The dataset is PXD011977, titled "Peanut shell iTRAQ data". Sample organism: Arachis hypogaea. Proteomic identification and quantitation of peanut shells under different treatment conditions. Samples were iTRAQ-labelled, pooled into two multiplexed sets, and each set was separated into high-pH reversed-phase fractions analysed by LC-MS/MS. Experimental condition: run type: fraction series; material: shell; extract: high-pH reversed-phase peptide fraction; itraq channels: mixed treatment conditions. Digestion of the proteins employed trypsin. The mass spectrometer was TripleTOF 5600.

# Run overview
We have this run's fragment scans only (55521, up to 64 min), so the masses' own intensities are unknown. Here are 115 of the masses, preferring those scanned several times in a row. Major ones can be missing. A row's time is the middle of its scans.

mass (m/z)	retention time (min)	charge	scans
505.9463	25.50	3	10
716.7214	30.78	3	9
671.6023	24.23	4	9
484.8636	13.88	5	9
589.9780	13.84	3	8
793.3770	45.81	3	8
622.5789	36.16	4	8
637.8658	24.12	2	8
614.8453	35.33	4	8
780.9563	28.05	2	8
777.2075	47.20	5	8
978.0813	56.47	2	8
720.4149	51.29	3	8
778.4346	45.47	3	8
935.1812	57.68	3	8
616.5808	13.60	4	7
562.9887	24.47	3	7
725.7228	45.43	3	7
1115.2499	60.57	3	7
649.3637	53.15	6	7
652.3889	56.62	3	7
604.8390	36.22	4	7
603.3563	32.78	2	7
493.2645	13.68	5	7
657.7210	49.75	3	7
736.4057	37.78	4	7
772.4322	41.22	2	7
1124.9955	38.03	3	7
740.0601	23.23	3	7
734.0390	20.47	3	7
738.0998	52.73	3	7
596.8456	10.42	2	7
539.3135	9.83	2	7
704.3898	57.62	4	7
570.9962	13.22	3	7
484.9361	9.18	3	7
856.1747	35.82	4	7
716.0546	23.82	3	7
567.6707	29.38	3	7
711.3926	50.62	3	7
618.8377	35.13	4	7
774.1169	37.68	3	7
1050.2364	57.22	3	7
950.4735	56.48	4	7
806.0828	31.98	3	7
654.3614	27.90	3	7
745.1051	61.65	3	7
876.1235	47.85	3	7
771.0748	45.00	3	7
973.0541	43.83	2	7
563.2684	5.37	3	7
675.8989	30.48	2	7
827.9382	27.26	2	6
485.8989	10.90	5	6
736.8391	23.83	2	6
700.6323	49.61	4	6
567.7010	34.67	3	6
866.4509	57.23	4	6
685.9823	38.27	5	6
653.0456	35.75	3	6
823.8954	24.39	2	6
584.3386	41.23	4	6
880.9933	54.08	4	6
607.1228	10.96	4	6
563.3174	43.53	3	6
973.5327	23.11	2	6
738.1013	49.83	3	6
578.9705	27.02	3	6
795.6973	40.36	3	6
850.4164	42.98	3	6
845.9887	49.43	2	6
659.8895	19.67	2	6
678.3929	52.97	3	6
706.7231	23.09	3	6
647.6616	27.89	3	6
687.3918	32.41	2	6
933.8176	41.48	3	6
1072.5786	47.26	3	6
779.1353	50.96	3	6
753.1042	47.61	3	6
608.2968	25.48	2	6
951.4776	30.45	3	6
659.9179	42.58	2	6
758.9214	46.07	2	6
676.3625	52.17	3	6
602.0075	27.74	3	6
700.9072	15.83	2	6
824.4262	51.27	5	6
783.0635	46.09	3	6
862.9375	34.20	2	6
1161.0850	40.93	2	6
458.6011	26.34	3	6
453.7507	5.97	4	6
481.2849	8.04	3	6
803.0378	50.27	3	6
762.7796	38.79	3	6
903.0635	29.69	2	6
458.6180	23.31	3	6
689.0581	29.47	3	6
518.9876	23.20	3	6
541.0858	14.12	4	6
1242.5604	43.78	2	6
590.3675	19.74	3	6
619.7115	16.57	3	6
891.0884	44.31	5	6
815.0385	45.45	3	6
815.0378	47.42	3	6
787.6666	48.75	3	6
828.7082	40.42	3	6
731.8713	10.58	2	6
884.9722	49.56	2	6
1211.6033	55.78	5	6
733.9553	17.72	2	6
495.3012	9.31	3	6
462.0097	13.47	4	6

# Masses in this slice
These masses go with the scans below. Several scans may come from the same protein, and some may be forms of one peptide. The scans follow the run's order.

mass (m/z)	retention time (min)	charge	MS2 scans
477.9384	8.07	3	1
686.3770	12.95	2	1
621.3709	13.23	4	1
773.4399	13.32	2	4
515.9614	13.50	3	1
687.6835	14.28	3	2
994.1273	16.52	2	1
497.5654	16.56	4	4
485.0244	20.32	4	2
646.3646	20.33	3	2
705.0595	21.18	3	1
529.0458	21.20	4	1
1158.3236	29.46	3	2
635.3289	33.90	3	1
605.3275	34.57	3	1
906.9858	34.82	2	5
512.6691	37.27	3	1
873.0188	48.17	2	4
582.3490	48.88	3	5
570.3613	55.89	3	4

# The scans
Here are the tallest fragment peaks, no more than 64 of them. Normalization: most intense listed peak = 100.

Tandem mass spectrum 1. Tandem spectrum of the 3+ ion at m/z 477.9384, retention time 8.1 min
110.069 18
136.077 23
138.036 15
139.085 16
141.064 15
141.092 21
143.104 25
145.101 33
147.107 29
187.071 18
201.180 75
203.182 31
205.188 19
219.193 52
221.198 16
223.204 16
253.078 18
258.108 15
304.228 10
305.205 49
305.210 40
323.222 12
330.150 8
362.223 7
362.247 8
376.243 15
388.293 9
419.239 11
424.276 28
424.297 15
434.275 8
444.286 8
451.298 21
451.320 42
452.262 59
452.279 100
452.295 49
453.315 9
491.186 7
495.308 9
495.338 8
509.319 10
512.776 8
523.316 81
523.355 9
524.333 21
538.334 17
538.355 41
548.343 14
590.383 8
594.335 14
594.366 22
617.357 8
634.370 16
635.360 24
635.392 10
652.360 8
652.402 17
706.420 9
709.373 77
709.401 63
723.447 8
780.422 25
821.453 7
Candidate sequences:
1. (+304.21)-FAADANSK(+304.21), fairly high, 95%
Source protein: Phosphoglycerate kinase (Ahy_B08g090732, A0A444Y0J8)
Assigned peaks: {"258.108": "int(AAD)", "362.223": "y4^2", "451.320": "y1", "452.279": "b1", "523.316": "b2", "538.355": "y2", "594.366": "b3", "635.360": "y3-NH3", "652.402": "y3", "709.373": "b4", "780.422": "b5"}

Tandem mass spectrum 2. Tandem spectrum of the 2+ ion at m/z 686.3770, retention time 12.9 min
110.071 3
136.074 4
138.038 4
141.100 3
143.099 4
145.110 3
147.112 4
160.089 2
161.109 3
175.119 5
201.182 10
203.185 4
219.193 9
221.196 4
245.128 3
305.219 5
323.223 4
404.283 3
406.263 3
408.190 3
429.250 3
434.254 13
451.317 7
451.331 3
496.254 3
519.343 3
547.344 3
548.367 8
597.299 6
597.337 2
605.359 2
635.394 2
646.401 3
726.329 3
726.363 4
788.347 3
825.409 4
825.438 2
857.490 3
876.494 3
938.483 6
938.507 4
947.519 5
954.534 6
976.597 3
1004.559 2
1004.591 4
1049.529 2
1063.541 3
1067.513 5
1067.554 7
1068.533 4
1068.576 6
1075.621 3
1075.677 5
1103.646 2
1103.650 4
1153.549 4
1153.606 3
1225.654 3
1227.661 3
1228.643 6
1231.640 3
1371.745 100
Candidate sequences:
1. (+304.21)-ELVETAYSR, high, 99%
Source protein: Uncharacterized protein (Ahy_B06g079784, A0A444YG83)
Assigned peaks: {"136.074": "immonium Y", "175.119": "y1", "245.128": "y2-NH3", "406.263": "a1", "408.190": "y3-NH3", "434.254": "b1", "496.254": "y4", "519.343": "a2", "547.344": "b2", "597.299": "y5", "646.401": "b3", "726.329": "y6", "825.409": "y7", "876.494": "b5", "938.483": "y8", "947.519": "b6", "1371.745": "prec"}

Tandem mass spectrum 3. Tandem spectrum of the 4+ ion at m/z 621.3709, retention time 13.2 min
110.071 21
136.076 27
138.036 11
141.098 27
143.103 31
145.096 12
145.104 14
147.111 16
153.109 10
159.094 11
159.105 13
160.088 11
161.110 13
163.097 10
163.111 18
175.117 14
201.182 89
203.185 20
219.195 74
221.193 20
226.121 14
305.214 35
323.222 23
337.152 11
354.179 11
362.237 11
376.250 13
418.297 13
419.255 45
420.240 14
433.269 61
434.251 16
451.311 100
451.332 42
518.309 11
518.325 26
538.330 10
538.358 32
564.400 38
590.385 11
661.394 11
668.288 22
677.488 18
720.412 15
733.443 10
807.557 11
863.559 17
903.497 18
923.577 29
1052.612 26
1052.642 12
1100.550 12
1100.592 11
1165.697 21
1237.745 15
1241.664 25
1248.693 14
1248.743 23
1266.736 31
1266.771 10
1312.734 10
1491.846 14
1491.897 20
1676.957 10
Candidate sequences:
1. (+304.21)-AK(+304.21)DEITPQQGELIK(+304.21), high, 99%
Source protein: MINDY deubiquitinase domain-containing protein (Ahy_B05g079158, A0A444Z918)
Assigned peaks: {"305.214": "intact tag", "354.179": "int(PQQ)", "376.250": "b1", "451.311": "y1", "518.309": "b4-NH3^2", "564.400": "y2", "677.488": "y3", "863.559": "y5", "903.497": "b11^2", "923.577": "b3", "1052.612": "b4", "1165.697": "b5", "1248.743": "b6-H2O", "1266.736": "b6", "1491.846": "b8", "1676.957": "b10"}

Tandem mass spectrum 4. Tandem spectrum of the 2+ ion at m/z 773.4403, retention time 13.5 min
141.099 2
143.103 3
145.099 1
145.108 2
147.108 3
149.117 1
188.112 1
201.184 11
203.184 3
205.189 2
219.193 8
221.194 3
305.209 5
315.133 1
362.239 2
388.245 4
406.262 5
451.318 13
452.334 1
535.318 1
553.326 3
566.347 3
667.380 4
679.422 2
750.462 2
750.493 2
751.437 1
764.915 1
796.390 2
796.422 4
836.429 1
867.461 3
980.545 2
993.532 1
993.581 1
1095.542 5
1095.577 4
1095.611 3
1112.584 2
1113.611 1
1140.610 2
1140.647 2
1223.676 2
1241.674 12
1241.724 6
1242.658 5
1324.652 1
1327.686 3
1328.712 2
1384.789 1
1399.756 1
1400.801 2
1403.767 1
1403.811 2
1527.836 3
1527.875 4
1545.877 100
Candidate sequences:
1. (+304.21)-TFNEALDK(+304.21), high, 99%
Source protein: Phosphoglycerate kinase (Ahy_B08g090732, A0A444Y0J8)
Assigned peaks: {"406.262": "b1", "451.318": "y1", "535.318": "b2-H2O", "553.326": "b2", "566.347": "y2", "667.380": "b3", "679.422": "y3", "750.462": "y4", "764.915": "prec-NH3^2", "796.422": "b4", "867.461": "b5", "980.545": "b6", "993.532": "y6", "1095.577": "b7", "1140.610": "y7", "1545.877": "prec"}

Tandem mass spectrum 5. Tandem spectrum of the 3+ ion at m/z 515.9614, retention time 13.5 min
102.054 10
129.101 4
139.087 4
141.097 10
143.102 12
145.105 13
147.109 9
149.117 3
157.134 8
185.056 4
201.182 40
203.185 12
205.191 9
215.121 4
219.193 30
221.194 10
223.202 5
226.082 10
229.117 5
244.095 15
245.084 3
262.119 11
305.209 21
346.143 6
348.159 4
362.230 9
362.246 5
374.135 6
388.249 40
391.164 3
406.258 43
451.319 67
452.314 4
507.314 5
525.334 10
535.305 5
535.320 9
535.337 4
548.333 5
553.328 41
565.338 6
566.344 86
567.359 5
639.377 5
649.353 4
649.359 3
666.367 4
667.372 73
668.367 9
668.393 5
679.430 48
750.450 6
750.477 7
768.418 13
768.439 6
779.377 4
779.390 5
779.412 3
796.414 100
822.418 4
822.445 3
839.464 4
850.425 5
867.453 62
The same neutral mass as scan 4, at another charge and at about the same time. Shared peaks include that scan's b1, b2, b3, b4, b5, y1, y2 and y3.
Candidate sequences:
1. (+304.21)-TFNEALDK(+304.21), high, 99%
Source protein: Phosphoglycerate kinase (Ahy_B08g090732, A0A444Y0J8)
Assigned peaks: {"102.054": "immonium E", "226.082": "int(NE-H2O)", "229.117": "int(LD)", "244.095": "int(NE)", "262.119": "int(FN)", "391.164": "int(FNE)", "406.258": "b1", "451.319": "y1", "525.334": "a2", "535.320": "b2-H2O", "548.333": "y2-H2O", "553.328": "b2", "566.344": "y2", "639.377": "a3", "649.359": "b3-H2O", "667.372": "b3", "679.430": "y3", "768.418": "a4", "779.390": "b4-NH3", "796.414": "b4", "850.425": "b5-NH3", "867.453": "b5"}

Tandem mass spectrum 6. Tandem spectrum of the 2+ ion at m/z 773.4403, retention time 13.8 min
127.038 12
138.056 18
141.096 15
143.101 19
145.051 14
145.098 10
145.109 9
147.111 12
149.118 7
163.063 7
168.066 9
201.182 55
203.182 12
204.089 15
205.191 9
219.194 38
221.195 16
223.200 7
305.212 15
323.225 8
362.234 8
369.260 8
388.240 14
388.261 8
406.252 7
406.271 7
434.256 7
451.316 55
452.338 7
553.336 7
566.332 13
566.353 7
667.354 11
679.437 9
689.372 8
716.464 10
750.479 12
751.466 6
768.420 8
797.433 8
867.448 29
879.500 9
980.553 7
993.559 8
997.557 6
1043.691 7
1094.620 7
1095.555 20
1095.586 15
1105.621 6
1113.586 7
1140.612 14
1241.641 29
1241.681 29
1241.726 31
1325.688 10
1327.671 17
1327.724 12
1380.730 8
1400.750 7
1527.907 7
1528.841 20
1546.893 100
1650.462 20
The same precursor as scan 4 and at about the same time. The peaks in common include that scan's b5, b6, b7, y1, y2, y3, y4 and y7.
Candidate sequences:
1. (+304.21)-TFNEALDK(+304.21), high, 99%
Source protein: Phosphoglycerate kinase (Ahy_B08g090732, A0A444Y0J8)
Assigned peaks: {"305.212": "intact tag", "406.271": "b1", "451.316": "y1", "553.336": "b2", "566.353": "y2", "679.437": "y3", "750.479": "y4", "867.448": "b5", "879.500": "y5", "980.553": "b6", "993.559": "y6", "1095.555": "b7", "1140.612": "y7"}

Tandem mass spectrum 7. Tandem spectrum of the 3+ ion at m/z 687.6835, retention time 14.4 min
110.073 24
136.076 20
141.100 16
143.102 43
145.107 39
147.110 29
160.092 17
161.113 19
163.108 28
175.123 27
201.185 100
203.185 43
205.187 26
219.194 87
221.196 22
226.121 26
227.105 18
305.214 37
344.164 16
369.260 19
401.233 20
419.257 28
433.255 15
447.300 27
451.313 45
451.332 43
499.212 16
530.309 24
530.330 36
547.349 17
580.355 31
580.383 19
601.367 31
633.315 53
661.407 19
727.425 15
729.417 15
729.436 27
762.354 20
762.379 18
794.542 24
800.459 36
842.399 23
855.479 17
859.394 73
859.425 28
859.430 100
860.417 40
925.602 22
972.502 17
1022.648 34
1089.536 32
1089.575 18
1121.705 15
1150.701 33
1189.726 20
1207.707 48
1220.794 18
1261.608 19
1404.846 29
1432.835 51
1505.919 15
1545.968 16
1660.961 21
Candidate sequences:
1. (+304.21)-PQAQASSDLPEGSQWR, high, 99%
Source protein: Uncharacterized protein (Ahy_B06g079784, A0A444YG83)
Assigned peaks: {"305.214": "intact tag", "530.330": "b2", "601.367": "b3", "633.315": "y5", "729.417": "b4", "762.354": "y6", "800.459": "b5", "859.394": "y7", "972.502": "y8", "1089.536": "b8"}

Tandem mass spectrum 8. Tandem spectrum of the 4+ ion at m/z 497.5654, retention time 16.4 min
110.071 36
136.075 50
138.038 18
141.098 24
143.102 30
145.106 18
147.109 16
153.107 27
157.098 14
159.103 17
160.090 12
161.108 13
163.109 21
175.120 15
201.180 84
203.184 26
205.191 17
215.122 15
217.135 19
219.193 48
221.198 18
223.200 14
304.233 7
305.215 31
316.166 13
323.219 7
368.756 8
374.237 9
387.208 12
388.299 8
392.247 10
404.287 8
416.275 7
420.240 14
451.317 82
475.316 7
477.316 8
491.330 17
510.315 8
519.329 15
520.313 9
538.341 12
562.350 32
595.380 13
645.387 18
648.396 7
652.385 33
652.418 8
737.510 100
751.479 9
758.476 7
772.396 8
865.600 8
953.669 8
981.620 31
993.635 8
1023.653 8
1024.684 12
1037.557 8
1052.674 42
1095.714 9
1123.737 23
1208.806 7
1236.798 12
Candidate sequences:
1. (+304.21)-K(+304.21)PFAAIVGGSK(+304.21), high, 99%
Source protein: Phosphoglycerate kinase (Ahy_B08g090732, A0A444Y0J8)
Assigned peaks: {"316.166": "int(PFA)", "451.317": "y1", "491.330": "b3^2", "538.341": "y2", "562.350": "b5^2", "595.380": "y3", "652.385": "y4", "737.510": "b1", "981.620": "b3", "1052.674": "b4", "1236.798": "b6"}

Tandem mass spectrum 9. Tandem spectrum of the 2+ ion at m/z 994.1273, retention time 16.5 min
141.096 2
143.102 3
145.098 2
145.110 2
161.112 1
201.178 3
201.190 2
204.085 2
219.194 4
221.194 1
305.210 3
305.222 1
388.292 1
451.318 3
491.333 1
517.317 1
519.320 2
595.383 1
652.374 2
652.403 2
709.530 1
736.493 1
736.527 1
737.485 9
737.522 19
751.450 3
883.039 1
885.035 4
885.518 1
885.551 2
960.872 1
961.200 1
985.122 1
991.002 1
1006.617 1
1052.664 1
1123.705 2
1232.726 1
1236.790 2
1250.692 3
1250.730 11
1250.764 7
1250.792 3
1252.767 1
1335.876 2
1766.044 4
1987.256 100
Same neutral mass as scan 8, in a different charge state and at about the same time. The peaks in common include scan 8's b1, b4, b6, y1 and y3.
Candidate sequences:
1. (+304.21)-K(+304.21)PFAAIVGGSK(+304.21), high, 99%
Source protein: Phosphoglycerate kinase (Ahy_B08g090732, A0A444Y0J8)
Assigned peaks: {"305.210": "intact tag", "451.318": "y1", "595.383": "y3", "652.403": "y4", "709.530": "a1", "737.522": "b1", "751.450": "y5", "985.122": "prec-H2O^2", "1006.617": "y8", "1052.664": "b4", "1123.705": "b5", "1232.726": "y10-H2O", "1236.790": "b6", "1250.730": "y10", "1335.876": "b7", "1987.256": "prec"}

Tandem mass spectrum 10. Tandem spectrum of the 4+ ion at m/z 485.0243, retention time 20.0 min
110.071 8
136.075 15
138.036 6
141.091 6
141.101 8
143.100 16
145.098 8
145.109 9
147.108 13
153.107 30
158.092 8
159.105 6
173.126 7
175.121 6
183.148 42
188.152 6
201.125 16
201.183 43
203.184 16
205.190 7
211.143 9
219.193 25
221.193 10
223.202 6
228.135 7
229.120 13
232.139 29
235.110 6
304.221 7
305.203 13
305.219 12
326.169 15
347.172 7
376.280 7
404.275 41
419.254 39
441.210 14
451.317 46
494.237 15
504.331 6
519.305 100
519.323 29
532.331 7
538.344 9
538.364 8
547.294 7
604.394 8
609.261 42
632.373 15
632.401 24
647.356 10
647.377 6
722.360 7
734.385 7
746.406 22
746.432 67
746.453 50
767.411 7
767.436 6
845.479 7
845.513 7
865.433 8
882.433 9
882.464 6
Candidate sequences:
1. (+304.21)-VDLNVPLDDNSK(+304.21), high, 99%
Source protein: Phosphoglycerate kinase (Ahy_B08g090732, A0A444Y0J8)
Assigned peaks: {"326.169": "int(PLD)", "376.280": "a1", "404.275": "b1", "451.317": "y1", "519.305": "b2", "538.344": "y2", "604.394": "a3", "632.401": "b3", "746.432": "b4", "767.411": "y4", "845.513": "b5", "865.433": "y5-NH3", "882.433": "y5"}

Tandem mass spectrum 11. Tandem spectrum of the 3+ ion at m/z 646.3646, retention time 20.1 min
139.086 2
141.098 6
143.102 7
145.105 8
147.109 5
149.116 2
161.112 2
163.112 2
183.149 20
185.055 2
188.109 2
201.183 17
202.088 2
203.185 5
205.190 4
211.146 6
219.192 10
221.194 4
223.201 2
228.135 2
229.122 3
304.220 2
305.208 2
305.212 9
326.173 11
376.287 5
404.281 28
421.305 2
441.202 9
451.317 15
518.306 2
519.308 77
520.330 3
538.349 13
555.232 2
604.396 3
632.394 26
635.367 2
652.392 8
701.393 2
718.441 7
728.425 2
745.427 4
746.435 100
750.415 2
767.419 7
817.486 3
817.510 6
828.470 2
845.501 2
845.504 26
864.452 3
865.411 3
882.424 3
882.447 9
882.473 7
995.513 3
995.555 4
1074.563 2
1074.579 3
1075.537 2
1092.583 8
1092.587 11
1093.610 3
The same neutral mass as scan 10, at another charge and at about the same time. The peaks in common include scan 10's b2, b3, b4, b5, y1, y2, y4 and y5.
Candidate sequences:
1. (+304.21)-VDLNVPLDDNSK(+304.21), high, 99%
Source protein: Phosphoglycerate kinase (Ahy_B08g090732, A0A444Y0J8)
Assigned peaks: {"183.149": "int(PL-CO)", "211.146": "int(PL)", "228.135": "int(LN)", "305.212": "intact tag", "326.173": "int(PLD)", "376.287": "a1", "404.281": "b1", "451.317": "y1", "519.308": "b2", "538.349": "y2", "604.396": "a3", "632.394": "b3", "635.367": "y3-NH3", "652.392": "y3", "718.441": "a4", "728.425": "b4-H2O", "746.435": "b4", "767.419": "y4", "817.510": "a5", "828.470": "b5-NH3", "845.504": "b5", "865.411": "y5-NH3", "882.447": "y5", "1074.579": "y7-H2O", "1092.583": "y7"}

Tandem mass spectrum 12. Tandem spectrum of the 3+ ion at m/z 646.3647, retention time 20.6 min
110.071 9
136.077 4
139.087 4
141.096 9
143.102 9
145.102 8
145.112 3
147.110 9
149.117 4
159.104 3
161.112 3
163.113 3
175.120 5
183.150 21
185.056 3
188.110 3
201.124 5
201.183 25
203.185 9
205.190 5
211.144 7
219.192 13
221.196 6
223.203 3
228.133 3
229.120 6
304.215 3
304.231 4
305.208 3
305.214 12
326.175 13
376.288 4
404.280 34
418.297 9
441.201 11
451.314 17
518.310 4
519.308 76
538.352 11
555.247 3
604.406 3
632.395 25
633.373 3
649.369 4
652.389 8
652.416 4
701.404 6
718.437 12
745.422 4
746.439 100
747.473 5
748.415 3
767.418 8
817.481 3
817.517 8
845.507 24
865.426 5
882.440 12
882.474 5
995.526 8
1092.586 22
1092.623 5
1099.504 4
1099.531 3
The same precursor as scan 11. The peaks in common include that scan's b4, b5, y1, y2, y3, y4, y5 and y7.
Candidate sequences:
1. (+304.21)-VDLNVPLDDNSK(+304.21), high, 99%
Source protein: Phosphoglycerate kinase (Ahy_B08g090732, A0A444Y0J8)
Assigned peaks: {"183.150": "int(PL-CO)", "201.124": "int(DL-CO)", "211.144": "int(PL)", "228.133": "int(LN)", "229.120": "int(DL)", "305.214": "intact tag", "376.288": "a1", "404.280": "b1", "441.201": "int(PLDD)", "451.314": "y1", "519.308": "b2", "538.352": "y2", "604.406": "a3", "632.395": "b3", "652.389": "y3", "718.437": "a4", "746.439": "b4", "767.418": "y4", "845.507": "b5", "865.426": "y5-NH3", "882.440": "y5", "995.526": "y6", "1092.586": "y7"}

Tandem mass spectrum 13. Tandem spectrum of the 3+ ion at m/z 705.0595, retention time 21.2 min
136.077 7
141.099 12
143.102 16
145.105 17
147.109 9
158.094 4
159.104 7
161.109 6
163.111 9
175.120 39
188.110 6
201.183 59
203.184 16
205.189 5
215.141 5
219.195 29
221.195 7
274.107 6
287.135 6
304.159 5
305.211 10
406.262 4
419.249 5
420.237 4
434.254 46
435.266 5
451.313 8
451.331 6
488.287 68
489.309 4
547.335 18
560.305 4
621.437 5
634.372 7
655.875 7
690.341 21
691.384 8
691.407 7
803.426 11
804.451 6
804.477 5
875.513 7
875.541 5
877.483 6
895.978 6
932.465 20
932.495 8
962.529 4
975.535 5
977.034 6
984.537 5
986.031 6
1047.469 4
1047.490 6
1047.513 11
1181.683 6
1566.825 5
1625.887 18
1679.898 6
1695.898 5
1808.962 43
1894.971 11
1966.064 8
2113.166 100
Candidate sequences:
1. (+304.21)-EISK(+304.21)DEISDALER, high, 99%
Source protein: Uncharacterized protein (Ahy_B06g079784, A0A444YG83)
Assigned peaks: {"158.094": "y1-NH3", "175.120": "y1", "287.135": "y2-NH3", "304.159": "y2", "305.211": "intact tag", "406.262": "a1", "434.254": "b1", "488.287": "y4", "547.335": "b2", "634.372": "b3", "655.875": "b6^2", "690.341": "y6", "803.426": "y7", "804.451": "b9-H2O^2", "932.465": "y8", "1047.490": "y9", "1181.683": "b5", "1566.825": "y11", "1625.887": "b9", "1679.898": "y12", "2113.166": "prec"}

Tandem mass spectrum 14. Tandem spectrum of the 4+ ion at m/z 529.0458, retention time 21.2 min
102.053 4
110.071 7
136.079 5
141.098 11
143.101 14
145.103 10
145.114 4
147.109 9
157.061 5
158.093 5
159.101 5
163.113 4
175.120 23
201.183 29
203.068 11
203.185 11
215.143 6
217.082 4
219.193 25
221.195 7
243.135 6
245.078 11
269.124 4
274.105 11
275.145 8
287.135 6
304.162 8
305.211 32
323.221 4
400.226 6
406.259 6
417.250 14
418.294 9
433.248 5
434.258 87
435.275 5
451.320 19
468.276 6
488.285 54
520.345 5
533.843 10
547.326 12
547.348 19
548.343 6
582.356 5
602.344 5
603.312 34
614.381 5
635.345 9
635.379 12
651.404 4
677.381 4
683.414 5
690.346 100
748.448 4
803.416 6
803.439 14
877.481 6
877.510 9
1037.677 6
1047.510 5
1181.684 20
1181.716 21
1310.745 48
The same neutral mass as scan 13, in a different charge state and at about the same time. Recurring here: scan 13's b1, b2, y1, y2, y4, y6, y7 and y9.
Candidate sequences:
1. (+304.21)-EISK(+304.21)DEISDALER, high, 99%
Source protein: Uncharacterized protein (Ahy_B06g079784, A0A444YG83)
Assigned peaks: {"158.093": "y1-NH3", "175.120": "y1", "203.068": "int(SD)", "217.082": "int(DE-CO)", "243.135": "int(EI)", "245.078": "int(DE)", "274.105": "int(SDA)", "287.135": "y2-NH3", "304.162": "y2", "305.211": "intact tag", "400.226": "y3-NH3", "406.259": "a1", "417.250": "y3", "434.258": "b1", "488.285": "y4", "520.345": "int(SK(+304.21))", "533.843": "b4^2", "547.348": "b2", "582.356": "b5-H2O^2", "603.312": "y5", "677.381": "int(K(+304.21)DE)", "690.346": "y6", "803.439": "y7", "1047.510": "y9", "1181.716": "b5", "1310.745": "b6"}

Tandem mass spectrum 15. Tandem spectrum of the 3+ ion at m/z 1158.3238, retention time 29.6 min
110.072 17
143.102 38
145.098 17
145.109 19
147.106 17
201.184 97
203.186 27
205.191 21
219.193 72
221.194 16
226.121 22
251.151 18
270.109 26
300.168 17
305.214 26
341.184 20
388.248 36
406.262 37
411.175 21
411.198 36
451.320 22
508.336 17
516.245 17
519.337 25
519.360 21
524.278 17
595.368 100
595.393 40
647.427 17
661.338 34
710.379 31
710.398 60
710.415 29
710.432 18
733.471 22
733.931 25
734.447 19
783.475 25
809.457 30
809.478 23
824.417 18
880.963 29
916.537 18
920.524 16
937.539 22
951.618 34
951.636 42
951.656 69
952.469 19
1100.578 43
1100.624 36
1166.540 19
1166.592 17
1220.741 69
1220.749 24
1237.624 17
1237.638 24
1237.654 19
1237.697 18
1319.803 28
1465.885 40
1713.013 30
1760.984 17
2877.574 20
Candidate sequences: unidentified

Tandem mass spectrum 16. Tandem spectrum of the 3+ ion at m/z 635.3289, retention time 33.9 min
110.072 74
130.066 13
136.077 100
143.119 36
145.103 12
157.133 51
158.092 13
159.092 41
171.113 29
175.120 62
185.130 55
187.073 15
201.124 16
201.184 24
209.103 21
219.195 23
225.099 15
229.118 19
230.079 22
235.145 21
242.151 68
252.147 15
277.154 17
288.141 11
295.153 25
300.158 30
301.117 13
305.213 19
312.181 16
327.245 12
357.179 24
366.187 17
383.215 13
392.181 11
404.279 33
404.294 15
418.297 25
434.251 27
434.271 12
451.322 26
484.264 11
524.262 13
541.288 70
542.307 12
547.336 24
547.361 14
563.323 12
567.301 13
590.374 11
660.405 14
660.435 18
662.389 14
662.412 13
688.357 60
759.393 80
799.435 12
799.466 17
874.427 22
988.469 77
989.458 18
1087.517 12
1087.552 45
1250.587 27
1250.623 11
Candidate sequences:
1. LAGLADLYVNDAFGTAHR, high, 99%
Source protein: Phosphoglycerate kinase (Ahy_B08g090732, A0A444Y0J8)
Assigned peaks: {"110.072": "immonium H", "136.077": "immonium Y", "143.119": "int(GL-CO)", "157.133": "a2", "158.092": "y1-NH3", "171.113": "int(GL)", "175.120": "y1", "185.130": "b2", "187.073": "int(AD)", "201.124": "int(DL-CO)", "209.103": "int(AH)", "229.118": "int(DL)", "230.079": "int(ND)", "242.151": "b3", "277.154": "int(LY)", "295.153": "y2-NH3", "300.158": "int(LAD)", "301.117": "int(NDA)", "312.181": "y2", "357.179": "int(GLAD)", "366.187": "y3-NH3", "383.215": "y3", "392.181": "int(DLY)", "484.264": "y4", "524.262": "y5-NH3", "541.288": "b6", "688.357": "y6", "759.393": "y7", "799.435": "b8-H2O", "874.427": "y8", "988.469": "y9", "1087.517": "y10", "1250.587": "y11"}

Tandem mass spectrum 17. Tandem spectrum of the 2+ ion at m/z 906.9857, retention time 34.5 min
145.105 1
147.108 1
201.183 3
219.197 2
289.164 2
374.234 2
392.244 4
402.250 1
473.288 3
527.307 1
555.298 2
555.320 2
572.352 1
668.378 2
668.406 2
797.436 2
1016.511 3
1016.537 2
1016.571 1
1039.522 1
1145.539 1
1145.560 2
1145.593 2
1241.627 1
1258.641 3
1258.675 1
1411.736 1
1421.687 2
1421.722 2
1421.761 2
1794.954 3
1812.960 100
Candidate sequences:
1. (+304.21)-SYLENQMAVALGGR, high, 99%
Source protein: Uncharacterized protein (Ahy_B06g079784, A0A444YG83)
Assigned peaks: {"289.164": "y3", "392.244": "b1", "402.250": "y4", "473.288": "y5", "527.307": "a2", "555.298": "b2", "555.320": "y6-NH3", "572.352": "y6", "797.436": "b4", "1016.537": "y10", "1039.522": "b6", "1145.560": "y11", "1241.627": "b8", "1258.641": "y12", "1411.736": "b10", "1421.722": "y13", "1812.960": "prec"}

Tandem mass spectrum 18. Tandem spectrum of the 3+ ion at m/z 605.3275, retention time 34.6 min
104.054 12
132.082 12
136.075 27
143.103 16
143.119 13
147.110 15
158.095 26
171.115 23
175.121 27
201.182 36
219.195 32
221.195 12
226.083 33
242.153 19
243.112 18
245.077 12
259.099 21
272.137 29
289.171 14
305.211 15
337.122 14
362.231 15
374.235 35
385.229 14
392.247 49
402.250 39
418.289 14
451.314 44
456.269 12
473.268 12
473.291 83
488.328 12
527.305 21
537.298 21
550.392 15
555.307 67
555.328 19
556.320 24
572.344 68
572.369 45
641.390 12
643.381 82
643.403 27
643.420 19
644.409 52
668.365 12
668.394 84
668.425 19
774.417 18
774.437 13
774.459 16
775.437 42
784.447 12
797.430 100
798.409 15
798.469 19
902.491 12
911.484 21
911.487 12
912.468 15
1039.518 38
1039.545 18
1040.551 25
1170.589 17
Candidate sequences:
1. (+304.21)-SYLENQMAVALGGR as its M+1 isotope, high, 99%
Source protein: Uncharacterized protein (Ahy_B06g079784, A0A444YG83)
Assigned peaks: {"104.054": "immonium M", "136.075": "immonium Y", "143.119": "int(AV-CO)", "158.095": "y1-NH3", "171.115": "int(AV)", "175.121": "y1", "242.153": "int(AVA)", "243.112": "int(NQ)", "272.137": "y3-NH3", "385.229": "y4-NH3", "392.247": "b1", "402.250": "y4", "473.291": "y5", "527.305": "a2", "537.298": "b2-H2O", "555.307": "b2", "555.328": "y6-NH3", "572.344": "y6", "643.381": "y7", "668.394": "b3", "774.437": "y8", "775.437": "y8 13C", "797.430": "b4", "902.491": "y9", "911.484": "b5", "1039.545": "b6", "1040.551": "b6 13C", "1170.589": "b7"}

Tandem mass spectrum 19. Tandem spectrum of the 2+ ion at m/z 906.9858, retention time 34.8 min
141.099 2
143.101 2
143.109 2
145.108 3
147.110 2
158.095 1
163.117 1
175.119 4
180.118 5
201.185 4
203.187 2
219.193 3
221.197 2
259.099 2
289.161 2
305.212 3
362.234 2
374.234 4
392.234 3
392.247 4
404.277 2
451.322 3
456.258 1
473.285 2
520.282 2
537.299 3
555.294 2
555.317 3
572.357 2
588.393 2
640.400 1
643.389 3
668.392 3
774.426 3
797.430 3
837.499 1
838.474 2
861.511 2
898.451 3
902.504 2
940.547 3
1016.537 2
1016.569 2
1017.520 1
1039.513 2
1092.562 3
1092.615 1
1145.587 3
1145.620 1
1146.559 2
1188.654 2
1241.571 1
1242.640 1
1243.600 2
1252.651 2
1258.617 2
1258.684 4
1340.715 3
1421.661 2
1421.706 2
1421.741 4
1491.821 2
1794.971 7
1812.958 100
The same precursor as scan 17 and at about the same time. The peaks in common include scan 17's b1, b4, y3, y5, y6, y10 and y13.
Candidate sequences:
1. (+304.21)-SYLENQMAVALGGR, high, 99%
Source protein: Uncharacterized protein (Ahy_B06g079784, A0A444YG83)
Assigned peaks: {"158.095": "y1-NH3", "175.119": "y1", "289.161": "y3", "305.212": "intact tag", "392.247": "b1", "456.258": "y5-NH3", "473.285": "y5", "537.299": "b2-H2O", "555.317": "b2", "572.357": "y6", "640.400": "a3", "643.389": "y7", "668.392": "b3", "774.426": "y8", "797.430": "b4", "902.504": "y9", "1016.537": "y10", "1145.587": "y11", "1421.706": "y13", "1812.958": "prec"}

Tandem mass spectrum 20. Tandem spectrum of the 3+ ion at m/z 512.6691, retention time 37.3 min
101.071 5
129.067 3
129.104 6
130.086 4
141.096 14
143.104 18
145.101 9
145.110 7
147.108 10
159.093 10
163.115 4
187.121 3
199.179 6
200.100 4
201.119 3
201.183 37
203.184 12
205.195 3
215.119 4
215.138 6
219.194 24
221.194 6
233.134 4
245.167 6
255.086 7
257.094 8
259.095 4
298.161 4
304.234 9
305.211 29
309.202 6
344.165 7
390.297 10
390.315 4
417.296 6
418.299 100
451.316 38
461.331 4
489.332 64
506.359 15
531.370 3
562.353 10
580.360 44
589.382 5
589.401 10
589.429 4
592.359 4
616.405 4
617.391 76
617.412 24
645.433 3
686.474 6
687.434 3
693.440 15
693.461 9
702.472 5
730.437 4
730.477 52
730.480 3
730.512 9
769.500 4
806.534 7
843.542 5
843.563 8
Candidate sequences:
1. (+304.21)-LAQLLIEK(+304.21), high, 99%
Source protein: Uncharacterized protein (Ahy_B06g079784, A0A444YG83)
Assigned peaks: {"101.071": "immonium Q", "305.211": "intact tag", "390.297": "a1", "418.299": "b1", "451.316": "y1", "461.331": "a2", "489.332": "b2", "562.353": "y2-H2O", "580.360": "y2", "589.401": "a3", "617.391": "b3", "693.440": "y3", "730.477": "b4", "806.534": "y4", "843.563": "b5"}

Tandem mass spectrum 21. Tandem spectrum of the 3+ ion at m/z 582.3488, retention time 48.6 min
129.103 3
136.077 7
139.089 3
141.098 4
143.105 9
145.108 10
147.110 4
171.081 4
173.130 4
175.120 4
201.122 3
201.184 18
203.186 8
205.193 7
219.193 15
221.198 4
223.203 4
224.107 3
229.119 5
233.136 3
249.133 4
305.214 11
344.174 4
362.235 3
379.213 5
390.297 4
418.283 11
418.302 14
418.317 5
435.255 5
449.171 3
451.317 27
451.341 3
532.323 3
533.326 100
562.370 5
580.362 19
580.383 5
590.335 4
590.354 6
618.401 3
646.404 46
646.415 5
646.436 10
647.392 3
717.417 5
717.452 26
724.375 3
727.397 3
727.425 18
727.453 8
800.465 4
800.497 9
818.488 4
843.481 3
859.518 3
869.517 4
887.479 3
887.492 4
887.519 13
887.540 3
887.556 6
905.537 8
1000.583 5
Candidate sequences:
1. (+304.21)-LDLATSLFEK(+304.21), high, 99%
Source protein: Phosphoglycerate kinase (Ahy_B08g090732, A0A444Y0J8)
Assigned peaks: {"173.130": "int(SL-CO)", "201.122": "int(SL)", "229.119": "int(DL)", "305.214": "intact tag", "390.297": "a1", "418.302": "b1", "451.317": "y1", "533.326": "b2", "580.362": "y2", "618.401": "a3", "646.404": "b3", "717.452": "b4", "727.425": "y3", "800.497": "b5-H2O", "818.488": "b5", "887.519": "b6-H2O", "905.537": "b6", "1000.583": "b7-H2O"}

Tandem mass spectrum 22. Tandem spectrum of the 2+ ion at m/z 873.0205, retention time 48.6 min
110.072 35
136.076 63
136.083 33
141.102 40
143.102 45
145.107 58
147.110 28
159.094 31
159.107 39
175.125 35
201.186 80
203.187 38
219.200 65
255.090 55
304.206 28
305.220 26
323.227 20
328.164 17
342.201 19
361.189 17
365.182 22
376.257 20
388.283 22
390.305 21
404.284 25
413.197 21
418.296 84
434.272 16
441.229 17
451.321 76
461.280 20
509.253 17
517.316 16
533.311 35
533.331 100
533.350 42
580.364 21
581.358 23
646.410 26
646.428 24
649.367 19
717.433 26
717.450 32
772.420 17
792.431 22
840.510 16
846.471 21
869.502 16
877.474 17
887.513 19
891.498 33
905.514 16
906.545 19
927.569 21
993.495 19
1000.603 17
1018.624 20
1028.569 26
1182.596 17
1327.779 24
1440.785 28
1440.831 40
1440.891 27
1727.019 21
Same neutral mass as scan 21, at another charge and at about the same time. The peaks in common include scan 21's b1, b2, b3, b4, y1 and y2.
Candidate sequences:
1. (+304.21)-LDLATSLFEK(+304.21), high, 99%
Source protein: Phosphoglycerate kinase (Ahy_B08g090732, A0A444Y0J8)
Assigned peaks: {"390.305": "a1", "418.296": "b1", "451.321": "y1", "533.331": "b2", "580.364": "y2", "646.410": "b3", "717.450": "b4", "840.510": "y4", "887.513": "b6-H2O", "905.514": "b6", "927.569": "y5", "1000.603": "b7-H2O", "1018.624": "b7"}

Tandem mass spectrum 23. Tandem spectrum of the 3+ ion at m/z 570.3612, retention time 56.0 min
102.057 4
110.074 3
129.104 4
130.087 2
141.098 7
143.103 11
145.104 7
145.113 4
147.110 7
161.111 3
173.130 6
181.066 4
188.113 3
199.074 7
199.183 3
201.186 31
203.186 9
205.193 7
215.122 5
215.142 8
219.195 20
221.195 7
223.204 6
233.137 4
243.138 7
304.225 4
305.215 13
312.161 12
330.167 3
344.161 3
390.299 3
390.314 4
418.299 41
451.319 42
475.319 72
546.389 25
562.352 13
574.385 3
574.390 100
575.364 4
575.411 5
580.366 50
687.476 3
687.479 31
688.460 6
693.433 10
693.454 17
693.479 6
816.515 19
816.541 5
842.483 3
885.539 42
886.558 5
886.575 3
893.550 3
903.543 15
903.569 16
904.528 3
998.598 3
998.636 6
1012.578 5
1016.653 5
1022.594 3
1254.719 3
Candidate sequences:
1. (+304.21)-IGVIESLLEK(+304.21), high, 99%
Source protein: Phosphoglycerate kinase (Ahy_B08g090732, A0A444Y0J8)
Assigned peaks: {"305.215": "intact tag", "330.167": "int(IES)", "390.299": "a1", "418.299": "b1", "451.319": "y1", "475.319": "b2", "546.389": "a3", "562.352": "y2-H2O", "574.385": "b3", "580.366": "y2", "687.476": "b4", "693.454": "y3", "816.515": "b5", "885.539": "b6-H2O", "893.550": "y5", "903.543": "b6", "998.636": "b7-H2O", "1022.594": "y6"}

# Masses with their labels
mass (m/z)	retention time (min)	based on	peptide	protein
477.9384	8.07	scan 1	(+304.21)-FAADANSK(+304.21)	Phosphoglycerate kinase (A0A444Y0J8)
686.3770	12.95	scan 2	(+304.21)-ELVETAYSR	Uncharacterized protein (A0A444YG83)
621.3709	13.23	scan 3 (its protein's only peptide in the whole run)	(+304.21)-AK(+304.21)DEITPQQGELIK(+304.21)	MINDY deubiquitinase domain-containing protein (A0A444Z918) (rests on one peptide)
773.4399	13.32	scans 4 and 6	(+304.21)-TFNEALDK(+304.21)	Phosphoglycerate kinase (A0A444Y0J8)
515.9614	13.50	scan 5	(+304.21)-TFNEALDK(+304.21)	Phosphoglycerate kinase (A0A444Y0J8)
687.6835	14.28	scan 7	(+304.21)-PQAQASSDLPEGSQWR	Uncharacterized protein (A0A444YG83)
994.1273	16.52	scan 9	(+304.21)-K(+304.21)PFAAIVGGSK(+304.21)	Phosphoglycerate kinase (A0A444Y0J8)
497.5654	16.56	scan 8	(+304.21)-K(+304.21)PFAAIVGGSK(+304.21)	Phosphoglycerate kinase (A0A444Y0J8)
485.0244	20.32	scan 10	(+304.21)-VDLNVPLDDNSK(+304.21)	Phosphoglycerate kinase (A0A444Y0J8)
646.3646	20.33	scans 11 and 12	(+304.21)-VDLNVPLDDNSK(+304.21)	Phosphoglycerate kinase (A0A444Y0J8)
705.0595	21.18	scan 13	(+304.21)-EISK(+304.21)DEISDALER	Uncharacterized protein (A0A444YG83)
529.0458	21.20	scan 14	(+304.21)-EISK(+304.21)DEISDALER	Uncharacterized protein (A0A444YG83)
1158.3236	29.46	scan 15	unknown	-
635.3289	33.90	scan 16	LAGLADLYVNDAFGTAHR	Phosphoglycerate kinase (A0A444Y0J8)
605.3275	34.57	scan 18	(+304.21)-SYLENQMAVALGGR as its M+1 isotope	Uncharacterized protein (A0A444YG83)
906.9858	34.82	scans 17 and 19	(+304.21)-SYLENQMAVALGGR	Uncharacterized protein (A0A444YG83)
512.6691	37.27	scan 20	(+304.21)-LAQLLIEK(+304.21)	Uncharacterized protein (A0A444YG83)
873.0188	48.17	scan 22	(+304.21)-LDLATSLFEK(+304.21)	Phosphoglycerate kinase (A0A444Y0J8)
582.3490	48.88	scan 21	(+304.21)-LDLATSLFEK(+304.21)	Phosphoglycerate kinase (A0A444Y0J8)
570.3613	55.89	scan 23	(+304.21)-IGVIESLLEK(+304.21)	Phosphoglycerate kinase (A0A444Y0J8)

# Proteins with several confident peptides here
- Scans 1, 4, 5, 6, 8, 9, 10, 11, 12, 16, 21, 22 and 23: 7 peptides of Phosphoglycerate kinase (Ahy_B08g090732, A0A444Y0J8). These scans cover residues 24-35, 138-155, 192-202, 207-216, 248-257, 277-284 and 334-341 of its 428 residues.
- Scans 2, 7, 13, 14, 17, 18, 19 and 20: 5 peptides of Uncharacterized protein (Ahy_B06g079784, A0A444YG83). These scans cover residues 1449-1464, 1816-1828, 1900-1913, 1991-1999 and 2014-2021 of its 2043 residues.